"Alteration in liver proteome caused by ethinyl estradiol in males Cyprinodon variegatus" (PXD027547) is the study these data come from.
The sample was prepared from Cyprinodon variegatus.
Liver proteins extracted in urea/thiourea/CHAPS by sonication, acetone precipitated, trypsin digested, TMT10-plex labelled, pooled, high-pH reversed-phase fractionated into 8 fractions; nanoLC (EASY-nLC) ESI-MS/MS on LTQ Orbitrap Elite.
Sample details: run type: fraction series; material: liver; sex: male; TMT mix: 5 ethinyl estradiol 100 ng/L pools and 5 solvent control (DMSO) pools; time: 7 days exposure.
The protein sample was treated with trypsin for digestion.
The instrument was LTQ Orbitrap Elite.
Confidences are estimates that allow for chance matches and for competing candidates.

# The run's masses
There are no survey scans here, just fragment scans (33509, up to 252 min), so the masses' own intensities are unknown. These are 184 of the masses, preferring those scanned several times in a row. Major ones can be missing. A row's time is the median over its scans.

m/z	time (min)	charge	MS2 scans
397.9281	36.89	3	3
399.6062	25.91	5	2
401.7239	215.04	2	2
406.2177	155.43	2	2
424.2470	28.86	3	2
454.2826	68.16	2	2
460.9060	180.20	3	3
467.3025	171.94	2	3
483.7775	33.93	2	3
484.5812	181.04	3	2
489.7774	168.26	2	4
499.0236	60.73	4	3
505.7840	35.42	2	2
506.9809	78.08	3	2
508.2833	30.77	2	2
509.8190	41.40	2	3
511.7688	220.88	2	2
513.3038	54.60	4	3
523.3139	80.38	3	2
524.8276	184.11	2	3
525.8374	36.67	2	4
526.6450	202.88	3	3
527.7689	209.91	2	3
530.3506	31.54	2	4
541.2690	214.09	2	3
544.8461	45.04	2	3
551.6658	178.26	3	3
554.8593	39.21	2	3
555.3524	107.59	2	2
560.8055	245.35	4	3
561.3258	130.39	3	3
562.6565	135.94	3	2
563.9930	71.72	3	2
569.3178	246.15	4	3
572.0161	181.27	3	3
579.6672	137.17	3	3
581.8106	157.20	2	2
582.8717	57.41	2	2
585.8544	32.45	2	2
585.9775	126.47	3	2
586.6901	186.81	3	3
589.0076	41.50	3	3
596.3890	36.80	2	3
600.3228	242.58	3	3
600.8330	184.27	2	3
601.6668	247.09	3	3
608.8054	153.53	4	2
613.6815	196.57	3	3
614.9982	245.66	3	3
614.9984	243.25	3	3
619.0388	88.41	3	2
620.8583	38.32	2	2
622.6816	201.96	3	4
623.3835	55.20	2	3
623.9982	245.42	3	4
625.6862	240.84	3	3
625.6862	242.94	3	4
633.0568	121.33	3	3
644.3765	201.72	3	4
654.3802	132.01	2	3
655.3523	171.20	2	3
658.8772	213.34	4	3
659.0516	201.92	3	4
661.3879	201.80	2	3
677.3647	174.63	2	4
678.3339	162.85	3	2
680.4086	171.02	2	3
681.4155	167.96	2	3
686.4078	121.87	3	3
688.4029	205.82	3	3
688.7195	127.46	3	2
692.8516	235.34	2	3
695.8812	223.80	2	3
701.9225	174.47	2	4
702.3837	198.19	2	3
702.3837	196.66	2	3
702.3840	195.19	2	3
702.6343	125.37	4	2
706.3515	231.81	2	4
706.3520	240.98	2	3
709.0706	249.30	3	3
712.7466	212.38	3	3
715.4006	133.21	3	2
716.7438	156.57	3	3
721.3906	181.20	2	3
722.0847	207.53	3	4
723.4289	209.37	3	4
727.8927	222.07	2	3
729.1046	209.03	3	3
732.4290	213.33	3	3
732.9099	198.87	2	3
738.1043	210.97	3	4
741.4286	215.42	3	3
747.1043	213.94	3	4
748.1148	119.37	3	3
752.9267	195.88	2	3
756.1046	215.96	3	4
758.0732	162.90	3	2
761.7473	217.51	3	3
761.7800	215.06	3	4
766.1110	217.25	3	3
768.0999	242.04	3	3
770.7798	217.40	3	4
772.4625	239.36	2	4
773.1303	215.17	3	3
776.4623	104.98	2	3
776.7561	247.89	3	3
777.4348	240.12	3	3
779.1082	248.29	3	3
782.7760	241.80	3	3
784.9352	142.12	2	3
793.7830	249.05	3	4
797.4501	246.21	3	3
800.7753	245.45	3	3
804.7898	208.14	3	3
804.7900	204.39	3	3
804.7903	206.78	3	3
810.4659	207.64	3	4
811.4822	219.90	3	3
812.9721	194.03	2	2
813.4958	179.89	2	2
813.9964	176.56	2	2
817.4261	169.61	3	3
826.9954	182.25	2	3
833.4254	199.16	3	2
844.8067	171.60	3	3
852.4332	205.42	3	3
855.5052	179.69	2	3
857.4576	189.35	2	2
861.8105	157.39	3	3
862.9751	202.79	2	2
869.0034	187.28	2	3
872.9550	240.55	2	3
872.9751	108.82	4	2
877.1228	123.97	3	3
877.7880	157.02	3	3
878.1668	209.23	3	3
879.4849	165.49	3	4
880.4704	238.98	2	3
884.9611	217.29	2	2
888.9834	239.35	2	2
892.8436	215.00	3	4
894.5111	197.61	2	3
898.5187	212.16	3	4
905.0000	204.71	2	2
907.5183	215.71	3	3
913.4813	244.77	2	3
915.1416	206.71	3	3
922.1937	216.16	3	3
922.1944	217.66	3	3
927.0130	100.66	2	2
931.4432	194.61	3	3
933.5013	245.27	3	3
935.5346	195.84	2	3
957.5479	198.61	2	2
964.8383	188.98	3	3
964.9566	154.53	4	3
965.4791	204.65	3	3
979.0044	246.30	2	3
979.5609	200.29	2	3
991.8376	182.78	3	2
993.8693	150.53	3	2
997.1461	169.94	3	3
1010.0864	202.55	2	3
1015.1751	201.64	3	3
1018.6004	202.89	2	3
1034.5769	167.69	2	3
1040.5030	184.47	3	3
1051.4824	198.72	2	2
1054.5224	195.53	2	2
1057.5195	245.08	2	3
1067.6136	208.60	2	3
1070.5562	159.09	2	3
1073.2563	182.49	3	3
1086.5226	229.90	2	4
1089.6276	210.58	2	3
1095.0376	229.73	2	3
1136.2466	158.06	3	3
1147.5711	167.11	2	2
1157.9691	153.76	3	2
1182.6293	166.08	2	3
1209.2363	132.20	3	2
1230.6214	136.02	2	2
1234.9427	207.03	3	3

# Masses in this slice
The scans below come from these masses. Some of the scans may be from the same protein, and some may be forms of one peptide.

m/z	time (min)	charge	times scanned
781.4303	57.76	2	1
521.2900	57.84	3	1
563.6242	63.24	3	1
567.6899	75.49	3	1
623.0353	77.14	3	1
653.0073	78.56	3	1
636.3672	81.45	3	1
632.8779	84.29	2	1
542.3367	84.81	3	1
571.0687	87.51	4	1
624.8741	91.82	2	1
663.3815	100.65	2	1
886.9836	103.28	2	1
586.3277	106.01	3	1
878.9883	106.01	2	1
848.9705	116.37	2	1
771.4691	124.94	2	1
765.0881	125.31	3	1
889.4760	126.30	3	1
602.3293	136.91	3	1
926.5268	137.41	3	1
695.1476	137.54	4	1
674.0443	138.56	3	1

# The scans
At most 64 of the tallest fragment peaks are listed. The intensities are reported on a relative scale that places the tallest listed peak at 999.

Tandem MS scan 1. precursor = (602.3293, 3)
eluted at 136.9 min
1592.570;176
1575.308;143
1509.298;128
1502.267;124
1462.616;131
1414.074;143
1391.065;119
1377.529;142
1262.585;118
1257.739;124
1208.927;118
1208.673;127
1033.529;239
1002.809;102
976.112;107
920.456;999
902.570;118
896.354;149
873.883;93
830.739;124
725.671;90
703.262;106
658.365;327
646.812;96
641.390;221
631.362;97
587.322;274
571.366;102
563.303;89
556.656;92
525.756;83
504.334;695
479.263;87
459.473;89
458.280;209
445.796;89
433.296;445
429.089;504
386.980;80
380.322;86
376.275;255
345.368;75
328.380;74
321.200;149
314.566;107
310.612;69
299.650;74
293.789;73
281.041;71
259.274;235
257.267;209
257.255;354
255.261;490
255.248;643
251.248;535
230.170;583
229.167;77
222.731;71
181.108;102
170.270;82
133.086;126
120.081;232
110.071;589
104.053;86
Candidate: [+229.1629]-IN[+0.9840]EAFDLMHAGK[+229.1629], confident
From: S-(hydroxymethyl)glutathione dehydrogenase (A0A3Q2DLU3)
Annotation: 104.053 (immonium M), 110.071 (immonium H), 120.081 (immonium F), 230.170 (cleaved tag), 321.200 (y4²⁺), 376.275 (y1), 433.296 (y2), 458.280 (b2), 504.334 (y3), 587.322 (b3), 641.390 (y4), 658.365 (b4), 920.456 (b6), 1033.529 (b7)

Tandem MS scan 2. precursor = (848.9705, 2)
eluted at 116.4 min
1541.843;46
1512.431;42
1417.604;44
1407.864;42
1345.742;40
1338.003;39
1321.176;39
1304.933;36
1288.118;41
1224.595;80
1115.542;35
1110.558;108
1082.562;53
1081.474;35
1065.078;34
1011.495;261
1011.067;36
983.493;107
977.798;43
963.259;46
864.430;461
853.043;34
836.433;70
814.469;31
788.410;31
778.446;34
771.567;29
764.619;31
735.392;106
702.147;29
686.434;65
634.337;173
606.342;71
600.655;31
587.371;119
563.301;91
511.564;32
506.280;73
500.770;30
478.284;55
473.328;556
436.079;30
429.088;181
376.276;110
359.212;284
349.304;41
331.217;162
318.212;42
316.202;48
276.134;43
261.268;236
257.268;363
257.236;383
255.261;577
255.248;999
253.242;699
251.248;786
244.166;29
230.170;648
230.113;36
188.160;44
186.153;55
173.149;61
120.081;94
Candidate: [+229.1629]-EFGATEFVNPK[+229.1629], confident
From: S-(hydroxymethyl)glutathione dehydrogenase (A0A3Q2DLU3)
Annotation: 120.081 (immonium F), 230.113 (internal-GAT), 230.170 (cleaved tag), 276.134 (internal-FGA), 331.217 (a1), 359.212 (b1), 376.276 (y1), 473.328 (y2), 478.284 (a2), 506.280 (b2), 563.301 (b3), 587.371 (y3), 606.342 (a4), 634.337 (b4), 686.434 (y4), 735.392 (b5), 836.433 (a6), 864.430 (b6), 1011.495 (b7), 1082.562 (a8), 1110.558 (b8), 1224.595 (b9)

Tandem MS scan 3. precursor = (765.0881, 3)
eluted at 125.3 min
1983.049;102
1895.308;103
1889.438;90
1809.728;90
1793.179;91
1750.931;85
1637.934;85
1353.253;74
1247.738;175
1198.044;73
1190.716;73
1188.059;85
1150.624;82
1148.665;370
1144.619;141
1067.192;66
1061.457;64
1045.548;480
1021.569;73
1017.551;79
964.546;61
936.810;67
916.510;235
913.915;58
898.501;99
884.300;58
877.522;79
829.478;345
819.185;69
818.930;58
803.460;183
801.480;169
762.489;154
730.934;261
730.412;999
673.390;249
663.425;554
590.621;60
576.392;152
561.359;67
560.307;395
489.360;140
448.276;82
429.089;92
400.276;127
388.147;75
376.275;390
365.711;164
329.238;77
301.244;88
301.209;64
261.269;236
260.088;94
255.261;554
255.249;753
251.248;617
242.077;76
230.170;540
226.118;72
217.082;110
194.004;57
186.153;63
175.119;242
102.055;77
Candidate: [+229.1629]-VAC[+57.0215]LGVSEVGAGSDVSSIK[+229.1629], confident
From: Zgc:85777 (A0A3Q2GKD6)
Annotation: 102.055 (immonium E), 217.082 (internal-SE), 230.170 (cleaved tag), 242.077 (internal-GSD-H2O), 260.088 (internal-GSD), 301.244 (a1), 329.238 (b1), 376.275 (y1), 400.276 (b2), 489.360 (y2), 560.307 (b3), 576.392 (y3), 663.425 (y4), 673.390 (b4), 730.412 (b5), 762.489 (y5), 801.480 (a6), 829.478 (b6), 877.522 (y6), 898.501 (b7-H2O), 916.510 (b7), 964.546 (y7), 1021.569 (y8), 1045.548 (b8), 1144.619 (b9)

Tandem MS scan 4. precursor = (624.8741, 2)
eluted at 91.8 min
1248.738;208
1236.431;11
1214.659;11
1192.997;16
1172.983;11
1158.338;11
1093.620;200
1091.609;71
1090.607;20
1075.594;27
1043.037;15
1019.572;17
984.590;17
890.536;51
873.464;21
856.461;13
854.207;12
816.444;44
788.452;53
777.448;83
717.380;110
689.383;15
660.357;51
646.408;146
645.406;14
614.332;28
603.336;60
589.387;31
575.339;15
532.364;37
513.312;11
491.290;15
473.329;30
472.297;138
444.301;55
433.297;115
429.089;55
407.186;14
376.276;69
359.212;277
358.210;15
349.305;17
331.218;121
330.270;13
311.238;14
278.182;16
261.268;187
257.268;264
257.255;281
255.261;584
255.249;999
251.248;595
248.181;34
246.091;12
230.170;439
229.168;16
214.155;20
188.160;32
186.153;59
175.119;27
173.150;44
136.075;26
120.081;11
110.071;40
Candidate: [+229.1629]-ELMGGVGK[+229.1629], confident
From: Reactive oxygen species modulator 1 (A0A3Q2C675)
Annotation: 230.170 (cleaved tag), 246.091 (internal-MGG), 331.218 (a1), 359.212 (b1), 376.276 (y1), 433.297 (y2), 444.301 (a2), 472.297 (b2), 532.364 (y3), 575.339 (a3), 589.387 (y4), 603.336 (b3), 646.408 (y5), 660.357 (b4), 689.383 (a5), 717.380 (b5), 777.448 (y6), 788.452 (a6), 816.444 (b6), 873.464 (b7), 890.536 (y7), 1248.738 (precursor)

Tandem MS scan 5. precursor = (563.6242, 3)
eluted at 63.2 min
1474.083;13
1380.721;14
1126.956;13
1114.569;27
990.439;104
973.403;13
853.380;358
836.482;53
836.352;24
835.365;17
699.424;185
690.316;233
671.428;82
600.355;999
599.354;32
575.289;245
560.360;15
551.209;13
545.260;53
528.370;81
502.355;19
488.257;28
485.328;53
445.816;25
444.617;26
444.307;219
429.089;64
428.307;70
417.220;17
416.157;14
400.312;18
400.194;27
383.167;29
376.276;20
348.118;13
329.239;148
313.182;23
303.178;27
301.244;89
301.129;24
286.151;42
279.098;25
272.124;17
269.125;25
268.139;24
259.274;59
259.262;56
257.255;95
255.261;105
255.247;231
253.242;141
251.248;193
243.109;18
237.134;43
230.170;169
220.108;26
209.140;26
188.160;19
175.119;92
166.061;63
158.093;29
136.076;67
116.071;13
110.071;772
Candidate: [+229.1629]-VVGDVHYDSANQR, confident
From: methenyltetrahydrofolate cyclohydrolase (A0A3Q2DN64)
Annotation: 110.071 (immonium H), 136.076 (immonium Y), 158.093 (y1-NH3), 175.119 (y1), 209.140 (internal-VH-CO), 230.170 (cleaved tag), 237.134 (internal-VH), 243.109 (internal-NQ), 272.124 (internal-VGD), 279.098 (internal-YD), 286.151 (y2-NH3), 301.129 (internal-HY), 301.244 (a1), 303.178 (y2), 329.239 (b1), 400.194 (y3-NH3), 400.312 (a2), 416.157 (internal-HYD), 417.220 (y3), 428.307 (b2), 485.328 (b3), 488.257 (y4), 545.260 (y9²⁺), 575.289 (y5), 600.355 (b4), 671.428 (a5), 690.316 (y6), 699.424 (b5), 835.365 (y7-H2O), 836.352 (y7-NH3), 836.482 (b6), 853.380 (y7), 973.403 (y8-NH3), 990.439 (y8), 1114.569 (b8)

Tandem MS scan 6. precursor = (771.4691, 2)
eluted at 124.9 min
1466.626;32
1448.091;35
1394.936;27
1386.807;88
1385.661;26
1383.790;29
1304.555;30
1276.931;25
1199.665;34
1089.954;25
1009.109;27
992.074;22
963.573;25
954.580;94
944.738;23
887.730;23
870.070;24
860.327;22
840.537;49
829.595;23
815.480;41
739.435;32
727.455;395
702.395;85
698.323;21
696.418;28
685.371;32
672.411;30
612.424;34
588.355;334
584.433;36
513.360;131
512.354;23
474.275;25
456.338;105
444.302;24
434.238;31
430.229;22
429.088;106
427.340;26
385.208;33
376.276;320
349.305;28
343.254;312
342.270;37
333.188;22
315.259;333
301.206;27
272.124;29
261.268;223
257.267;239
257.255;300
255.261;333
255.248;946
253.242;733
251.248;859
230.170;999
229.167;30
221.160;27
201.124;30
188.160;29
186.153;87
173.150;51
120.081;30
Candidate: [+229.1629]-IIGVDINPDK[+229.1629], confident
From: S-(hydroxymethyl)glutathione dehydrogenase (A0A3Q2DLU3)
Annotation: 230.170 (cleaved tag), 272.124 (internal-GVD), 315.259 (a1), 343.254 (b1), 376.276 (y1), 385.208 (internal-IGVD), 456.338 (b2), 474.275 (y2-NH3), 513.360 (b3), 584.433 (a4), 588.355 (y3), 612.424 (b4), 685.371 (y4-NH3), 702.395 (y4), 727.455 (b5), 815.480 (y5), 840.537 (b6), 954.580 (b7)

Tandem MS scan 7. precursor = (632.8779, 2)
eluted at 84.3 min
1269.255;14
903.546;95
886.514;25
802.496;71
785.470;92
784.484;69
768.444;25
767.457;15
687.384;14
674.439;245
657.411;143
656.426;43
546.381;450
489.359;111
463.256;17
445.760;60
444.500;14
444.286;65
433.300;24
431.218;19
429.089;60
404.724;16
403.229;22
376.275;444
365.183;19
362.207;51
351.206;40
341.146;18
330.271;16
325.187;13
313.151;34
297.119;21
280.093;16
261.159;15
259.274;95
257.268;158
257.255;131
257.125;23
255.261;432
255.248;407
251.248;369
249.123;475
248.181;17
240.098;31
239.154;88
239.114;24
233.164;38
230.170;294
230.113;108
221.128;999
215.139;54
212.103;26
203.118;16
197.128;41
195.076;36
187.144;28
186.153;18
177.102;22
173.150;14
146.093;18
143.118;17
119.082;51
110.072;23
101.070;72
Candidate: TFITQQGIK[+229.1629], confident
From: Adaptor related protein complex 2 subunit mu 1a (A0A3Q2EHQ2)
Annotation: 101.070 (immonium Q), 187.144 (internal-IT-CO), 197.128 (internal-IT-H2O), 212.103 (internal-TQ-H2O), 215.139 (internal-IT), 221.128 (a2), 230.113 (internal-TQ), 230.170 (cleaved tag), 233.164 (internal-FI-CO), 249.123 (b2), 257.125 (internal-QQ), 261.159 (internal-FI), 362.207 (b3), 376.275 (y1), 463.256 (b4), 489.359 (y2), 546.381 (y3), 656.426 (y4-H2O), 657.411 (y4-NH3), 674.439 (y4), 785.470 (y5-NH3), 802.496 (y5), 886.514 (y6-NH3), 903.546 (y6)

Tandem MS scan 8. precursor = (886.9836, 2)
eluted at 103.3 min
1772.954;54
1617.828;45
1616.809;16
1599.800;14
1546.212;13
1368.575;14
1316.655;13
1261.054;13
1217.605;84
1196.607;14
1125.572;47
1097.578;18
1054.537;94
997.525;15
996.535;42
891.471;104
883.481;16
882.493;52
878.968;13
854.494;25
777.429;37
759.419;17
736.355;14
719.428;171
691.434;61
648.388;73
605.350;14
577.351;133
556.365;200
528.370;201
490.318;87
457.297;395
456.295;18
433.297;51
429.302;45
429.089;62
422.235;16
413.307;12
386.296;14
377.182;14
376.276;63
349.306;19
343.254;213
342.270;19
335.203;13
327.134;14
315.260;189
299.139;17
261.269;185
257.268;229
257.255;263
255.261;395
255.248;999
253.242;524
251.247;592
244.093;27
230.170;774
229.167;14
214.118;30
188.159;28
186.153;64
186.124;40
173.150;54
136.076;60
Candidate: [+229.1629]-INVYYNEASGGK[+229.1629], confident
From: Tubulin beta chain (A0A3Q2EK48)
Annotation: 136.076 (immonium Y), 230.170 (cleaved tag), 315.260 (a1), 343.254 (b1), 376.276 (y1), 377.182 (internal-NVY), 429.302 (a2), 433.297 (y2), 457.297 (b2), 490.318 (y3), 528.370 (a3), 556.365 (b3), 577.351 (y4), 648.388 (y5), 691.434 (a4), 719.428 (b4), 759.419 (y6-H2O), 777.429 (y6), 854.494 (a5), 882.493 (b5), 891.471 (y7), 996.535 (b6), 1054.537 (y8), 1097.578 (a7), 1125.572 (b7), 1196.607 (b8), 1217.605 (y9), 1772.954 (precursor)

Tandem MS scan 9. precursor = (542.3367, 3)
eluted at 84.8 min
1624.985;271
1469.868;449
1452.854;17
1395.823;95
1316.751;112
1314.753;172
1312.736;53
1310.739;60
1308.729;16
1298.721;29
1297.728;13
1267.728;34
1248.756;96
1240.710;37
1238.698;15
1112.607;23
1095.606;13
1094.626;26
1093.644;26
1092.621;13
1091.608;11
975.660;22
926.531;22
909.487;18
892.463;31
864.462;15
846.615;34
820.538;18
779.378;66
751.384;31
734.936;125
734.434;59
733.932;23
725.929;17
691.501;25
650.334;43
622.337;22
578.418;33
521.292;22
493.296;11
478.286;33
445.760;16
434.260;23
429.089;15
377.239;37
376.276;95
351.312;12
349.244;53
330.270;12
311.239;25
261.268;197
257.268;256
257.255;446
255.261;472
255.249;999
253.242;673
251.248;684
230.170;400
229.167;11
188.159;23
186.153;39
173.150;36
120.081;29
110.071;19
Candidate: [+229.1629]-FGSEELK[+229.1629]K[+229.1629], fairly confident
From: Zgc:85777 (A0A3Q2GKD6)
Annotation: 120.081 (immonium F), 230.170 (cleaved tag), 349.244 (a1), 376.276 (y1), 377.239 (b1), 434.260 (b2), 493.296 (a3), 521.292 (b3), 622.337 (a4), 650.334 (b4), 751.384 (a5), 779.378 (b5), 846.615 (y3), 864.462 (a6), 892.463 (b6), 975.660 (y4), 1248.756 (y7), 1624.985 (precursor)

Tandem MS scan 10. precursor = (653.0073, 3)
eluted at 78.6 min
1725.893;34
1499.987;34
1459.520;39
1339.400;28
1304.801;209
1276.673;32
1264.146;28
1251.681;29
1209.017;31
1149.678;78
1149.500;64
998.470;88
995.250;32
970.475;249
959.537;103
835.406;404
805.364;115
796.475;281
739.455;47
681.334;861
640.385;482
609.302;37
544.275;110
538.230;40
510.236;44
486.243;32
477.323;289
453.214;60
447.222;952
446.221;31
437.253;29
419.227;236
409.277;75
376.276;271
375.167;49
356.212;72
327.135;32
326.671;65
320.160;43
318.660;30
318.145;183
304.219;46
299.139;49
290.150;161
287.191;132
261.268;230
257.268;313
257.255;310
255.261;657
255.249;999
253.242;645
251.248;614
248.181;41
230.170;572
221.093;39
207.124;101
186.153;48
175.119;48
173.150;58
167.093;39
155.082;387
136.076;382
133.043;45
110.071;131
Candidate: [+229.1629]-GC[+57.0215]PHPGYYGVYTK[+229.1629], confident
From: Coagulation factor VIIi (A0A3Q2CDE2)
Annotation: 110.071 (immonium H), 133.043 (immonium C(cam)), 136.076 (immonium Y), 155.082 (internal-PG), 221.093 (internal-GY), 230.170 (cleaved tag), 287.191 (b1), 299.139 (internal-YY-CO), 318.145 (internal-PGY), 320.160 (internal-YGV), 327.135 (internal-YY), 376.276 (y1), 419.227 (a2), 447.222 (b2), 477.323 (y2), 538.230 (internal-PGYYG), 544.275 (b3), 640.385 (y3), 681.334 (b4), 739.455 (y4), 796.475 (y5), 835.406 (b6), 959.537 (y6), 970.475 (a7), 998.470 (b7), 1276.673 (y9)

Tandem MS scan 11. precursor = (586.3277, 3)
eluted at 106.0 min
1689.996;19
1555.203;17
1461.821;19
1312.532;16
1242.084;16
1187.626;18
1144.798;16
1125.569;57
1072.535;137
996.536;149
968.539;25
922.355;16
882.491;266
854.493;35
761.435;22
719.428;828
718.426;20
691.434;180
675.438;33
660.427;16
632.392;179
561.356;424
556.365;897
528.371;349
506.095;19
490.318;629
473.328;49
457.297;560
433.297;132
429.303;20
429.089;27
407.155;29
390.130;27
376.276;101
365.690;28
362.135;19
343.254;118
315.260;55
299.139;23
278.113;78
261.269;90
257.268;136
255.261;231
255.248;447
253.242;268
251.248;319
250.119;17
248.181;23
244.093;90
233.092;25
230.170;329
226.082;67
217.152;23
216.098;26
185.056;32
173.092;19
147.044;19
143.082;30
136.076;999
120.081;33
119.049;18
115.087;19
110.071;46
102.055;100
Candidate: [+229.1629]-INVYYNEAAGGK[+229.1629], confident
From: a variant or close relative of Tubulin beta chain (A0A3Q2EK48)
Annotation: 102.055 (immonium E), 115.087 (internal-AA-CO), 136.076 (immonium Y), 143.082 (internal-AA), 216.098 (internal-NE-CO), 217.152 (y2²⁺), 226.082 (internal-NE-H2O), 230.170 (cleaved tag), 244.093 (internal-NE), 250.119 (internal-YN-CO), 278.113 (internal-YN), 315.260 (a1), 343.254 (b1), 376.276 (y1), 407.155 (internal-YNE), 429.303 (a2), 433.297 (y2), 457.297 (b2), 490.318 (y3), 528.371 (a3), 556.365 (b3), 561.356 (y4), 632.392 (y5), 691.434 (a4), 719.428 (b4), 761.435 (y6), 854.493 (a5), 882.491 (b5), 968.539 (a6), 996.536 (b6), 1125.569 (b7)

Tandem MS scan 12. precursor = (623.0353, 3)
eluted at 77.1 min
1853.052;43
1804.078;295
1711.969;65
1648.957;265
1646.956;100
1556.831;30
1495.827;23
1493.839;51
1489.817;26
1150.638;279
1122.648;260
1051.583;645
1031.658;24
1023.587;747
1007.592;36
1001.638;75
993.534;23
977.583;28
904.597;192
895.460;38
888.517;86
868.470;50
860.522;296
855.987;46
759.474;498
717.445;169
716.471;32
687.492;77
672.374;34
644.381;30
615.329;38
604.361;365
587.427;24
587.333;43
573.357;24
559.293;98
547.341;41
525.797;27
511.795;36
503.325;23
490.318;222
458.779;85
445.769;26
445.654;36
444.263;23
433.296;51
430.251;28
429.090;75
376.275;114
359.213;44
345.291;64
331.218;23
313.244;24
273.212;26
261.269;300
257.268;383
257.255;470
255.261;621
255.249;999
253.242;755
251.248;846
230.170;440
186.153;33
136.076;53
Candidate: [+229.1629]-K[+229.1629]GDEYVINGGK[+229.1629], confident
From: Zgc:85777 (A0A3Q2GKD6)
Annotation: 136.076 (immonium Y), 230.170 (cleaved tag), 376.275 (y1), 433.296 (y2), 490.318 (y3), 587.333 (y4-NH3), 587.427 (b1), 604.361 (y4), 717.445 (y5), 759.474 (b3), 860.522 (a4), 888.517 (b4), 1023.587 (a5), 1051.583 (b5)

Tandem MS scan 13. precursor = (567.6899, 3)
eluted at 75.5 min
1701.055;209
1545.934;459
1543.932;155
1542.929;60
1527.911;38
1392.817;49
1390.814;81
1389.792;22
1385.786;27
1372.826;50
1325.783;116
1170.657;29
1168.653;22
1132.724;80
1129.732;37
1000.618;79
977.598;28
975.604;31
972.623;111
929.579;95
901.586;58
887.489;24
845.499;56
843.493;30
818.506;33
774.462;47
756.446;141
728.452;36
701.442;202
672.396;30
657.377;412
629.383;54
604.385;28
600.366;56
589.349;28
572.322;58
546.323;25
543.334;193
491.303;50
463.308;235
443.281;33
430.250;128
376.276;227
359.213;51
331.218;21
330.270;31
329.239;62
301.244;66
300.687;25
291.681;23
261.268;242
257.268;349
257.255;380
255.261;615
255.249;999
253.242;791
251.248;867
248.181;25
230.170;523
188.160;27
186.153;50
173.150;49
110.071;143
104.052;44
Candidate: [+229.1629]-VNEK[+229.1629]APLDK[+229.1629], fairly confident
From: S-(hydroxymethyl)glutathione dehydrogenase (A0A3Q2DLU3)
Annotation: 230.170 (cleaved tag), 301.244 (a1), 329.239 (b1), 376.276 (y1), 443.281 (b2), 491.303 (y2), 572.322 (b3), 604.385 (y3), 701.442 (y4), 901.586 (a4), 929.579 (b4), 972.623 (a5), 1000.618 (b5), 1129.732 (y6), 1325.783 (b8), 1372.826 (y8), 1701.055 (precursor)

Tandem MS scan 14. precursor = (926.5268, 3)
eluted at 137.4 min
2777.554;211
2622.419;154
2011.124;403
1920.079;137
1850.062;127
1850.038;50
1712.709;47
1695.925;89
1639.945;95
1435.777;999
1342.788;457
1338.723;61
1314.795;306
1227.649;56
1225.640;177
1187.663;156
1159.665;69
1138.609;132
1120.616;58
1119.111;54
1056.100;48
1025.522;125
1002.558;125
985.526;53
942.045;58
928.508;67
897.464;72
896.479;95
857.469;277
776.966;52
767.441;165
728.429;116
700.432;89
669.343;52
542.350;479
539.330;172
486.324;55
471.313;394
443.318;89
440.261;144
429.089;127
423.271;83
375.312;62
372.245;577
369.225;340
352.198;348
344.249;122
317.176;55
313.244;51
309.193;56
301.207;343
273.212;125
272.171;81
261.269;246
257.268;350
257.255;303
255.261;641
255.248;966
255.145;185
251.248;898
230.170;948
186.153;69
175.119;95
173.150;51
Candidate: [+229.1629]-AAVAWEAGK[+229.1629]PLSIEEVEVAPPR, confident
From: S-(hydroxymethyl)glutathione dehydrogenase (A0A3Q2DLU3)
Annotation: 175.119 (y1), 230.170 (cleaved tag), 255.145 (y2-NH3), 272.171 (y2), 273.212 (a1), 301.207 (b1), 344.249 (a2), 352.198 (y3-NH3), 369.225 (y3), 372.245 (b2), 440.261 (y4), 443.318 (a3), 471.313 (b3), 486.324 (internal-AGK[+229.1629]), 539.330 (y5), 542.350 (b4), 669.343 (internal-PLSIEE), 700.432 (a5), 728.429 (b5), 767.441 (y7), 776.966 (b11²⁺), 857.469 (b6), 896.479 (y8), 928.508 (b7), 985.526 (b8), 1025.522 (y9), 1138.609 (y10), 1225.640 (y11), 1314.795 (a9), 1338.723 (y12), 1342.788 (b9), 1435.777 (y13), 1639.945 (b12), 1850.062 (y15), 2011.124 (b15), 2777.554 (precursor)

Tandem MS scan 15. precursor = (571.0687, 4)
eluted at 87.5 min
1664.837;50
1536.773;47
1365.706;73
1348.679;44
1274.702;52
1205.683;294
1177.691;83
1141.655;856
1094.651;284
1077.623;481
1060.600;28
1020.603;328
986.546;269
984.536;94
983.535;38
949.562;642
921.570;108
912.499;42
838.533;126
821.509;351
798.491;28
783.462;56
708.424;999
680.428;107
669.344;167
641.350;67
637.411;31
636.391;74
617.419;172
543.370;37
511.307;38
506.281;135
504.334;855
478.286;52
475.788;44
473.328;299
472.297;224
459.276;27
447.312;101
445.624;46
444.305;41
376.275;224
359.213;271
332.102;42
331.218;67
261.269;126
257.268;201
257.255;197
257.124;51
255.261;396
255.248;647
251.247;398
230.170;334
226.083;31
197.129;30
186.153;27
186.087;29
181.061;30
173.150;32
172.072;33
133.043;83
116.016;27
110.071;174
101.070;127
Candidate: [+229.1629]-EIVHIQAGQC[+57.0215]GNQIGAK[+229.1629], tentative; or [+229.1629]-EIVHLQAGQC[+57.0215]GNQIGAK[+229.1629], tentative
I/L variants: identical fragment masses.
From: Tubulin beta chain (A0A3Q2EK48)
Annotation (top candidate): 101.070 (immonium Q), 110.071 (immonium H), 133.043 (immonium C(cam)), 172.072 (internal-GN), 186.087 (internal-GQ), 230.170 (cleaved tag), 257.124 (internal-QAG), 331.218 (a1), 332.102 (internal-C[+57.0215]GN), 359.213 (b1), 376.275 (y1), 444.305 (a2), 447.312 (y2), 472.297 (b2), 504.334 (y3), 543.370 (a3), 617.419 (y4), 680.428 (a4), 708.424 (b4), 821.509 (b5), 921.570 (a6), 949.562 (b6), 1020.603 (b7), 1060.600 (b8-NH3), 1077.623 (b8), 1177.691 (a9), 1205.683 (b9), 1348.679 (b10-NH3), 1365.706 (b10), 1536.773 (b12), 1664.837 (b13)

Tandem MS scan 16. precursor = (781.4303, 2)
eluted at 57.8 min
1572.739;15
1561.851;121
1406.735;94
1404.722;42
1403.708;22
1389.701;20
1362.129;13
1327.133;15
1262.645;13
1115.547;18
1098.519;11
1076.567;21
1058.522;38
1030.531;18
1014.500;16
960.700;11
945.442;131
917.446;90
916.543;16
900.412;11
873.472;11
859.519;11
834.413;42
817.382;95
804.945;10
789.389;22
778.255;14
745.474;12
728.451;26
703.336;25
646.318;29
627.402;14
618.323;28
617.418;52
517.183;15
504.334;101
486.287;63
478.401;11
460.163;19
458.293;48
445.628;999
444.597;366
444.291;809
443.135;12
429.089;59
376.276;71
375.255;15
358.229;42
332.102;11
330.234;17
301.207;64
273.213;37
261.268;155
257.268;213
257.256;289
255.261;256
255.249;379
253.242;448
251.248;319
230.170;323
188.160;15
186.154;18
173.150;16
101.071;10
Candidate: [+229.1629]-AGQC[+57.0215]GNQIGAK[+229.1629], fairly confident
From: Tubulin beta chain (A0A3Q2EK48)
Annotation: 101.071 (immonium Q), 230.170 (cleaved tag), 273.213 (a1), 301.207 (b1), 330.234 (a2), 358.229 (b2), 376.276 (y1), 458.293 (a3), 486.287 (b3), 504.334 (y3), 617.418 (y4), 618.323 (a4), 646.318 (b4), 703.336 (b5), 728.451 (y5-NH3), 745.474 (y5), 789.389 (a6), 817.382 (b6), 859.519 (y6), 916.543 (y7), 917.446 (a7), 945.442 (b7), 1030.531 (a8), 1058.522 (b8), 1076.567 (y8), 1098.519 (b9-NH3), 1115.547 (b9), 1561.851 (precursor)

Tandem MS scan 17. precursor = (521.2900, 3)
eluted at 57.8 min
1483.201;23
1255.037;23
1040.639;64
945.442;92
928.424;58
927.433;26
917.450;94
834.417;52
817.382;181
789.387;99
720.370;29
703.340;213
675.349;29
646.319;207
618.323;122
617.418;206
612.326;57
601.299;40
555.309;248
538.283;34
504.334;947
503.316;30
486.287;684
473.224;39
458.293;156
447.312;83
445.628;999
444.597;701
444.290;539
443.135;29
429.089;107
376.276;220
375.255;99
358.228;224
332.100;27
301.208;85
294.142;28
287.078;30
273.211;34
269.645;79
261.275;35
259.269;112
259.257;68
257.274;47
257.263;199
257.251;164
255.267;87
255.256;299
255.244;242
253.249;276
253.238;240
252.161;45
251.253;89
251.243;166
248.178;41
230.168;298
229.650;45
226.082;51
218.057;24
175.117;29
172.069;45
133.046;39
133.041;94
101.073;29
The same neutral mass as scan 16, at another charge and at about the same time. The peaks in common include scan 16's b3, b4, b5, b6, b7, y1, y3 and y4.
Candidate: [+229.1629]-AGQC[+57.0215]GNQIGAK[+229.1629], confident
From: Tubulin beta chain (A0A3Q2EK48)
Annotation: 230.168 (cleaved tag), 273.211 (a1), 301.208 (b1), 332.100 (internal-C[+57.0215]GN), 358.228 (b2), 376.276 (y1), 447.312 (y2), 458.293 (a3), 486.287 (b3), 504.334 (y3), 617.418 (y4), 618.323 (a4), 646.319 (b4), 675.349 (a5), 703.340 (b5), 789.387 (a6), 817.382 (b6), 917.450 (a7), 927.433 (b7-H2O), 945.442 (b7)

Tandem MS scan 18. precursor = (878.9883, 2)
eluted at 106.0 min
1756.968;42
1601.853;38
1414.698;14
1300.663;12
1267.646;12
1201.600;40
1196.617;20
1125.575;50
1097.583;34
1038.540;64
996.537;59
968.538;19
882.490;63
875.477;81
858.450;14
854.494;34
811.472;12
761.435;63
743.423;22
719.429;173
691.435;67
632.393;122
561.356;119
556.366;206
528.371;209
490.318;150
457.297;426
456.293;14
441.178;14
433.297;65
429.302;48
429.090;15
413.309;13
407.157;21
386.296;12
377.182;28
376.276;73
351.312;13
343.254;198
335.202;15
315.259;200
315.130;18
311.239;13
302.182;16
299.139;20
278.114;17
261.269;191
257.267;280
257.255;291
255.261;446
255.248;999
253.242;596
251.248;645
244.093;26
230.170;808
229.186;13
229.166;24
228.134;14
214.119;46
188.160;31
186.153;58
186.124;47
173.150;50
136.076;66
The same neutral mass as scan 11, at another charge and at about the same time. The peaks in common include scan 11's b6, b7, y1, y2, y3, y4, y5 and y6.
Candidate: [+229.1629]-INVYYNEAAGGK[+229.1629], confident
From: a variant or close relative of Tubulin beta chain (A0A3Q2EK48)
Annotation: 136.076 (immonium Y), 230.170 (cleaved tag), 315.130 (internal-NEA), 315.259 (a1), 343.254 (b1), 376.276 (y1), 377.182 (internal-NVY), 407.157 (internal-YNE), 429.302 (a2), 433.297 (y2), 441.178 (internal-YYN), 457.297 (b2), 490.318 (y3), 528.371 (a3), 556.366 (b3), 561.356 (y4), 632.393 (y5), 691.435 (a4), 719.429 (b4), 743.423 (y6-H2O), 761.435 (y6), 854.494 (a5), 858.450 (y7-NH3), 875.477 (y7), 882.490 (b5), 968.538 (a6), 996.537 (b6), 1038.540 (y8), 1097.583 (a7), 1125.575 (b7), 1196.617 (b8), 1201.600 (y9), 1267.646 (b9), 1300.663 (y10), 1756.968 (precursor)

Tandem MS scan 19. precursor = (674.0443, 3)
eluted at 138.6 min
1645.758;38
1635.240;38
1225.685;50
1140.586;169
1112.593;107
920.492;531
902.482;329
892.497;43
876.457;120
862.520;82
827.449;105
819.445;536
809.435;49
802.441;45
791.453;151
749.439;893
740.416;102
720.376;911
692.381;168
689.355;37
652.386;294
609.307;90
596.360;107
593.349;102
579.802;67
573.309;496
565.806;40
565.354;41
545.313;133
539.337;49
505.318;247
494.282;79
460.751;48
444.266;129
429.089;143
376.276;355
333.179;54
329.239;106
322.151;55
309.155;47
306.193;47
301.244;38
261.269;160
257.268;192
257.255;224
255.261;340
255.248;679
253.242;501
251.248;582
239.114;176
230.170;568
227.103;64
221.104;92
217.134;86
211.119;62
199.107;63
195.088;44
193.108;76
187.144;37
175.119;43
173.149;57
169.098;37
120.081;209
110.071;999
Candidate: [+229.1629]-VDEFVTHTLPFEK[+229.1629], confident
From: S-(hydroxymethyl)glutathione dehydrogenase (A0A3Q2DLU3)
Annotation: 110.071 (immonium H), 120.081 (immonium F), 211.119 (internal-TH-CO), 221.104 (internal-TH-H2O), 230.170 (cleaved tag), 239.114 (internal-TH), 301.244 (a1), 329.239 (b1), 376.276 (y1), 444.266 (b2), 505.318 (y2), 545.313 (a3), 573.309 (b3), 579.802 (b8²⁺), 652.386 (y3), 692.381 (a4), 720.376 (b4), 749.439 (y4), 791.453 (a5), 819.445 (b5), 862.520 (y5), 892.497 (a6), 902.482 (b6-H2O), 920.492 (b6), 1140.586 (b8-H2O)

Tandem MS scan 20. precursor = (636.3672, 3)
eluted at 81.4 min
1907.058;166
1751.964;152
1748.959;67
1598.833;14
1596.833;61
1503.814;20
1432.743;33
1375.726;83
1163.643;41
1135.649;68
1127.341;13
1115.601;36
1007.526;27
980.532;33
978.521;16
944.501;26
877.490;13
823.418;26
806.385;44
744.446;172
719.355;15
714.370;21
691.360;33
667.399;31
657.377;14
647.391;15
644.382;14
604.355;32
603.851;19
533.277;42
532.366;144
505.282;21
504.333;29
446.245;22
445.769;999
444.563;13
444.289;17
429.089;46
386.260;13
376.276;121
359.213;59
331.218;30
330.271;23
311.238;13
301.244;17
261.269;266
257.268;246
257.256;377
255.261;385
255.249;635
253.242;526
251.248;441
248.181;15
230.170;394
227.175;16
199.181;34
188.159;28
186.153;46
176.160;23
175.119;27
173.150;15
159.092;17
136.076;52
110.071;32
Candidate: [+229.1629]-ESSWSK[+229.1629]PDGVK[+229.1629], fairly confident
From: Transcription elongation regulator 1 (A0A3Q2CZE9)
Annotation: 159.092 (immonium W), 230.170 (cleaved tag), 331.218 (a1), 359.213 (b1), 376.276 (y1), 446.245 (b2), 505.282 (a3), 532.366 (y3), 533.277 (b3), 647.391 (y4), 691.360 (a4), 719.355 (b4), 744.446 (y5), 806.385 (b5), 1135.649 (a6), 1163.643 (b6), 1375.726 (b8), 1432.743 (b9)

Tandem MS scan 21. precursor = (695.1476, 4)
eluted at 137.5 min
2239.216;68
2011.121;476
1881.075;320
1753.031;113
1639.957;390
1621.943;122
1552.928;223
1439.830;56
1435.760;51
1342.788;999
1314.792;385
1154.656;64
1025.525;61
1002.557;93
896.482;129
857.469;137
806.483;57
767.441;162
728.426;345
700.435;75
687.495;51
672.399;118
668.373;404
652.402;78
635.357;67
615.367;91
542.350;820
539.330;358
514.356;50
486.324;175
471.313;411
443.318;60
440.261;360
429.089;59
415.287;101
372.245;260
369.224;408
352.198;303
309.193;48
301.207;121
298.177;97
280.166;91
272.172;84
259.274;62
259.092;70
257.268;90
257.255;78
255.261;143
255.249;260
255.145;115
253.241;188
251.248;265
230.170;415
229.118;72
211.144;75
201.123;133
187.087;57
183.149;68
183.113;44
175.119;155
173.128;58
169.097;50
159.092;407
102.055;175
The same neutral mass as scan 14, in a different charge state and at about the same time. Recurring here: scan 14's y1, y2, y3, y4, y5, y7, y8 and y9.
Candidate: [+229.1629]-AAVAWEAGK[+229.1629]PLSIEEVEVAPPR, confident
From: S-(hydroxymethyl)glutathione dehydrogenase (A0A3Q2DLU3)
Annotation: 102.055 (immonium E), 159.092 (immonium W), 169.097 (internal-AP), 173.128 (internal-LS-CO), 175.119 (y1), 183.113 (internal-LS-H2O), 183.149 (internal-PL-CO), 201.123 (internal-LS), 211.144 (internal-PL), 229.118 (internal-EV), 230.170 (cleaved tag), 255.145 (y2-NH3), 259.092 (internal-EE), 272.172 (y2), 280.166 (internal-PLS-H2O), 298.177 (internal-PLS), 301.207 (b1), 352.198 (y3-NH3), 369.224 (y3), 372.245 (b2), 415.287 (internal-GK[+229.1629]), 440.261 (y4), 443.318 (a3), 471.313 (b3), 486.324 (internal-AGK[+229.1629]), 514.356 (a4), 539.330 (y5), 542.350 (b4), 615.367 (internal-EAGK[+229.1629]), 668.373 (y6), 700.435 (a5), 728.426 (b5), 767.441 (y7), 857.469 (b6), 896.482 (y8), 1025.525 (y9), 1314.792 (a9), 1342.788 (b9), 1439.830 (b10), 1552.928 (b11), 1621.943 (b12-H2O), 1639.957 (b12), 1753.031 (b13), 2011.121 (b15)

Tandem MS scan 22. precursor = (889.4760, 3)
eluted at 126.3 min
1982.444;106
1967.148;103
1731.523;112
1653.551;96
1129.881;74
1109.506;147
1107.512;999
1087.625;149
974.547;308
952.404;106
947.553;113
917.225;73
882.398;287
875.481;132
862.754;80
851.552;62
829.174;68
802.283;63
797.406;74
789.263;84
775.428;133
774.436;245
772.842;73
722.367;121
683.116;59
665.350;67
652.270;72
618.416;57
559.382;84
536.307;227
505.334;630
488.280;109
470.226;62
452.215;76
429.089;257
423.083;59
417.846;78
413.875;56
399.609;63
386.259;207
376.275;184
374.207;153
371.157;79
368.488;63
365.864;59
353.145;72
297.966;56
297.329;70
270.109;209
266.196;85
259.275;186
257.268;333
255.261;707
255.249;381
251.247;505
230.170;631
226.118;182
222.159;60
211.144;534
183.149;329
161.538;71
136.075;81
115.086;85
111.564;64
Candidate: FK[+229.1629]PGDTVIPLYVPQC[+57.0215]GEC[+57.0215]K[+229.1629], confident
From: S-(hydroxymethyl)glutathione dehydrogenase (A0A3Q2DLU3)
Annotation: 136.075 (immonium Y), 230.170 (cleaved tag), 270.109 (internal-PGD), 371.157 (internal-PGDT), 374.207 (internal-PLY), 376.275 (y1), 470.226 (internal-PGDTV), 505.334 (b2), 536.307 (y2), 665.350 (y3), 722.367 (y4), 774.436 (b5), 875.481 (b6), 882.398 (y5), 974.547 (b7), 1087.625 (b8), 1107.512 (y7)

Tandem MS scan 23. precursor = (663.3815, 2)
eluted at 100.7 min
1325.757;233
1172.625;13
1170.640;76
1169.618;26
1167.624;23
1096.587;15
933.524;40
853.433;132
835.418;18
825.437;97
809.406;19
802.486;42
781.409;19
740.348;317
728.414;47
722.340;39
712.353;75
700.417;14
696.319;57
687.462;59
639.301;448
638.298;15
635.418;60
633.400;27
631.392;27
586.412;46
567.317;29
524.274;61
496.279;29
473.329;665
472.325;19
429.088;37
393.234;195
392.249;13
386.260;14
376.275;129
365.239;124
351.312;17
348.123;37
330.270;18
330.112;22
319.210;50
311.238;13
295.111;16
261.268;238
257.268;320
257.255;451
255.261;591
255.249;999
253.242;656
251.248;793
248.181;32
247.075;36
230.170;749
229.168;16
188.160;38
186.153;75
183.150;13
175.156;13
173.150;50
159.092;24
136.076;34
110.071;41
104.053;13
Candidate: [+229.1629]-YMDTLPK[+229.1629], confident
From: Zgc:85777 (A0A3Q2GKD6)
Annotation: 104.053 (immonium M), 136.076 (immonium Y), 230.170 (cleaved tag), 330.112 (internal-MDT-H2O), 348.123 (internal-MDT), 365.239 (a1), 376.275 (y1), 393.234 (b1), 473.329 (y2), 496.279 (a2), 524.274 (b2), 586.412 (y3), 639.301 (b3), 687.462 (y4), 712.353 (a4), 722.340 (b4-H2O), 740.348 (b4), 802.486 (y5), 825.437 (a5), 835.418 (b5-H2O), 853.433 (b5), 933.524 (y6), 1325.757 (precursor)

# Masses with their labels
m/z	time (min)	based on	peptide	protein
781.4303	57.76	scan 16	[+229.1629]-AGQC[+57.0215]GNQIGAK[+229.1629]	Tubulin beta chain (A0A3Q2EK48)
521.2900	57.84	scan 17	[+229.1629]-AGQC[+57.0215]GNQIGAK[+229.1629]	Tubulin beta chain (A0A3Q2EK48)
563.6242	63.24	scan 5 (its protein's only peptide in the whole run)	[+229.1629]-VVGDVHYDSANQR	methenyltetrahydrofolate cyclohydrolase (A0A3Q2DN64) (rests on one peptide)
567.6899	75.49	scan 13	[+229.1629]-VNEK[+229.1629]APLDK[+229.1629]	S-(hydroxymethyl)glutathione dehydrogenase (A0A3Q2DLU3)
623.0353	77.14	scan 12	[+229.1629]-K[+229.1629]GDEYVINGGK[+229.1629]	Zgc:85777 (A0A3Q2GKD6)
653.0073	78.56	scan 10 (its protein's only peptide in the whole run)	[+229.1629]-GC[+57.0215]PHPGYYGVYTK[+229.1629]	Coagulation factor VIIi (A0A3Q2CDE2) (rests on one peptide)
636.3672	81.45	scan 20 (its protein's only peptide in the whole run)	[+229.1629]-ESSWSK[+229.1629]PDGVK[+229.1629]	Transcription elongation regulator 1 (A0A3Q2CZE9) (rests on one peptide)
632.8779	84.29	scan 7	TFITQQGIK[+229.1629]	Adaptor related protein complex 2 subunit mu 1a (A0A3Q2EHQ2)
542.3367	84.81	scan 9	[+229.1629]-FGSEELK[+229.1629]K[+229.1629]	Zgc:85777 (A0A3Q2GKD6)
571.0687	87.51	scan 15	[+229.1629]-EIVHIQAGQC[+57.0215]GNQIGAK[+229.1629] (I or L uncertain)	Tubulin beta chain (A0A3Q2EK48)
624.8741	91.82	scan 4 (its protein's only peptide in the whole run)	[+229.1629]-ELMGGVGK[+229.1629]	Reactive oxygen species modulator 1 (A0A3Q2C675) (rests on one peptide)
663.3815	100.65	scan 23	[+229.1629]-YMDTLPK[+229.1629]	Zgc:85777 (A0A3Q2GKD6)
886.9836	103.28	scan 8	[+229.1629]-INVYYNEASGGK[+229.1629]	Tubulin beta chain (A0A3Q2EK48)
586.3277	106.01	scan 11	[+229.1629]-INVYYNEAAGGK[+229.1629]	a variant or close relative of Tubulin beta chain (A0A3Q2EK48)
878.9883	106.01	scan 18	[+229.1629]-INVYYNEAAGGK[+229.1629]	a variant or close relative of Tubulin beta chain (A0A3Q2EK48)
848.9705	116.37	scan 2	[+229.1629]-EFGATEFVNPK[+229.1629]	S-(hydroxymethyl)glutathione dehydrogenase (A0A3Q2DLU3)
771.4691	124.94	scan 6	[+229.1629]-IIGVDINPDK[+229.1629]	S-(hydroxymethyl)glutathione dehydrogenase (A0A3Q2DLU3)
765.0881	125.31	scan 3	[+229.1629]-VAC[+57.0215]LGVSEVGAGSDVSSIK[+229.1629]	Zgc:85777 (A0A3Q2GKD6)
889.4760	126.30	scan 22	FK[+229.1629]PGDTVIPLYVPQC[+57.0215]GEC[+57.0215]K[+229.1629]	S-(hydroxymethyl)glutathione dehydrogenase (A0A3Q2DLU3)
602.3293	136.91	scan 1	[+229.1629]-IN[+0.9840]EAFDLMHAGK[+229.1629]	S-(hydroxymethyl)glutathione dehydrogenase (A0A3Q2DLU3)
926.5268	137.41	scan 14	[+229.1629]-AAVAWEAGK[+229.1629]PLSIEEVEVAPPR	S-(hydroxymethyl)glutathione dehydrogenase (A0A3Q2DLU3)
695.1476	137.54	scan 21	[+229.1629]-AAVAWEAGK[+229.1629]PLSIEEVEVAPPR	S-(hydroxymethyl)glutathione dehydrogenase (A0A3Q2DLU3)
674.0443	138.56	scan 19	[+229.1629]-VDEFVTHTLPFEK[+229.1629]	S-(hydroxymethyl)glutathione dehydrogenase (A0A3Q2DLU3)

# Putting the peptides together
- Scans 1, 2, 6, 13, 14, 19, 21 and 22: 7 peptides of S-(hydroxymethyl)glutathione dehydrogenase (A0A3Q2DLU3). These scans cover residues 12-33, 85-103, 162-170, 221-230, 236-246 and 344-368 of its 376 residues.
- Scans 3, 9, 12 and 23: 4 peptides of Zgc:85777 (A0A3Q2GKD6). These scans cover residues 662-669, 681-699, 705-715 and 937-943 of its 944 residues.
- Scans 8, 11, 15, 16, 17 and 18: 4 peptides of Tubulin beta chain (A0A3Q2EK48) or of its close relatives.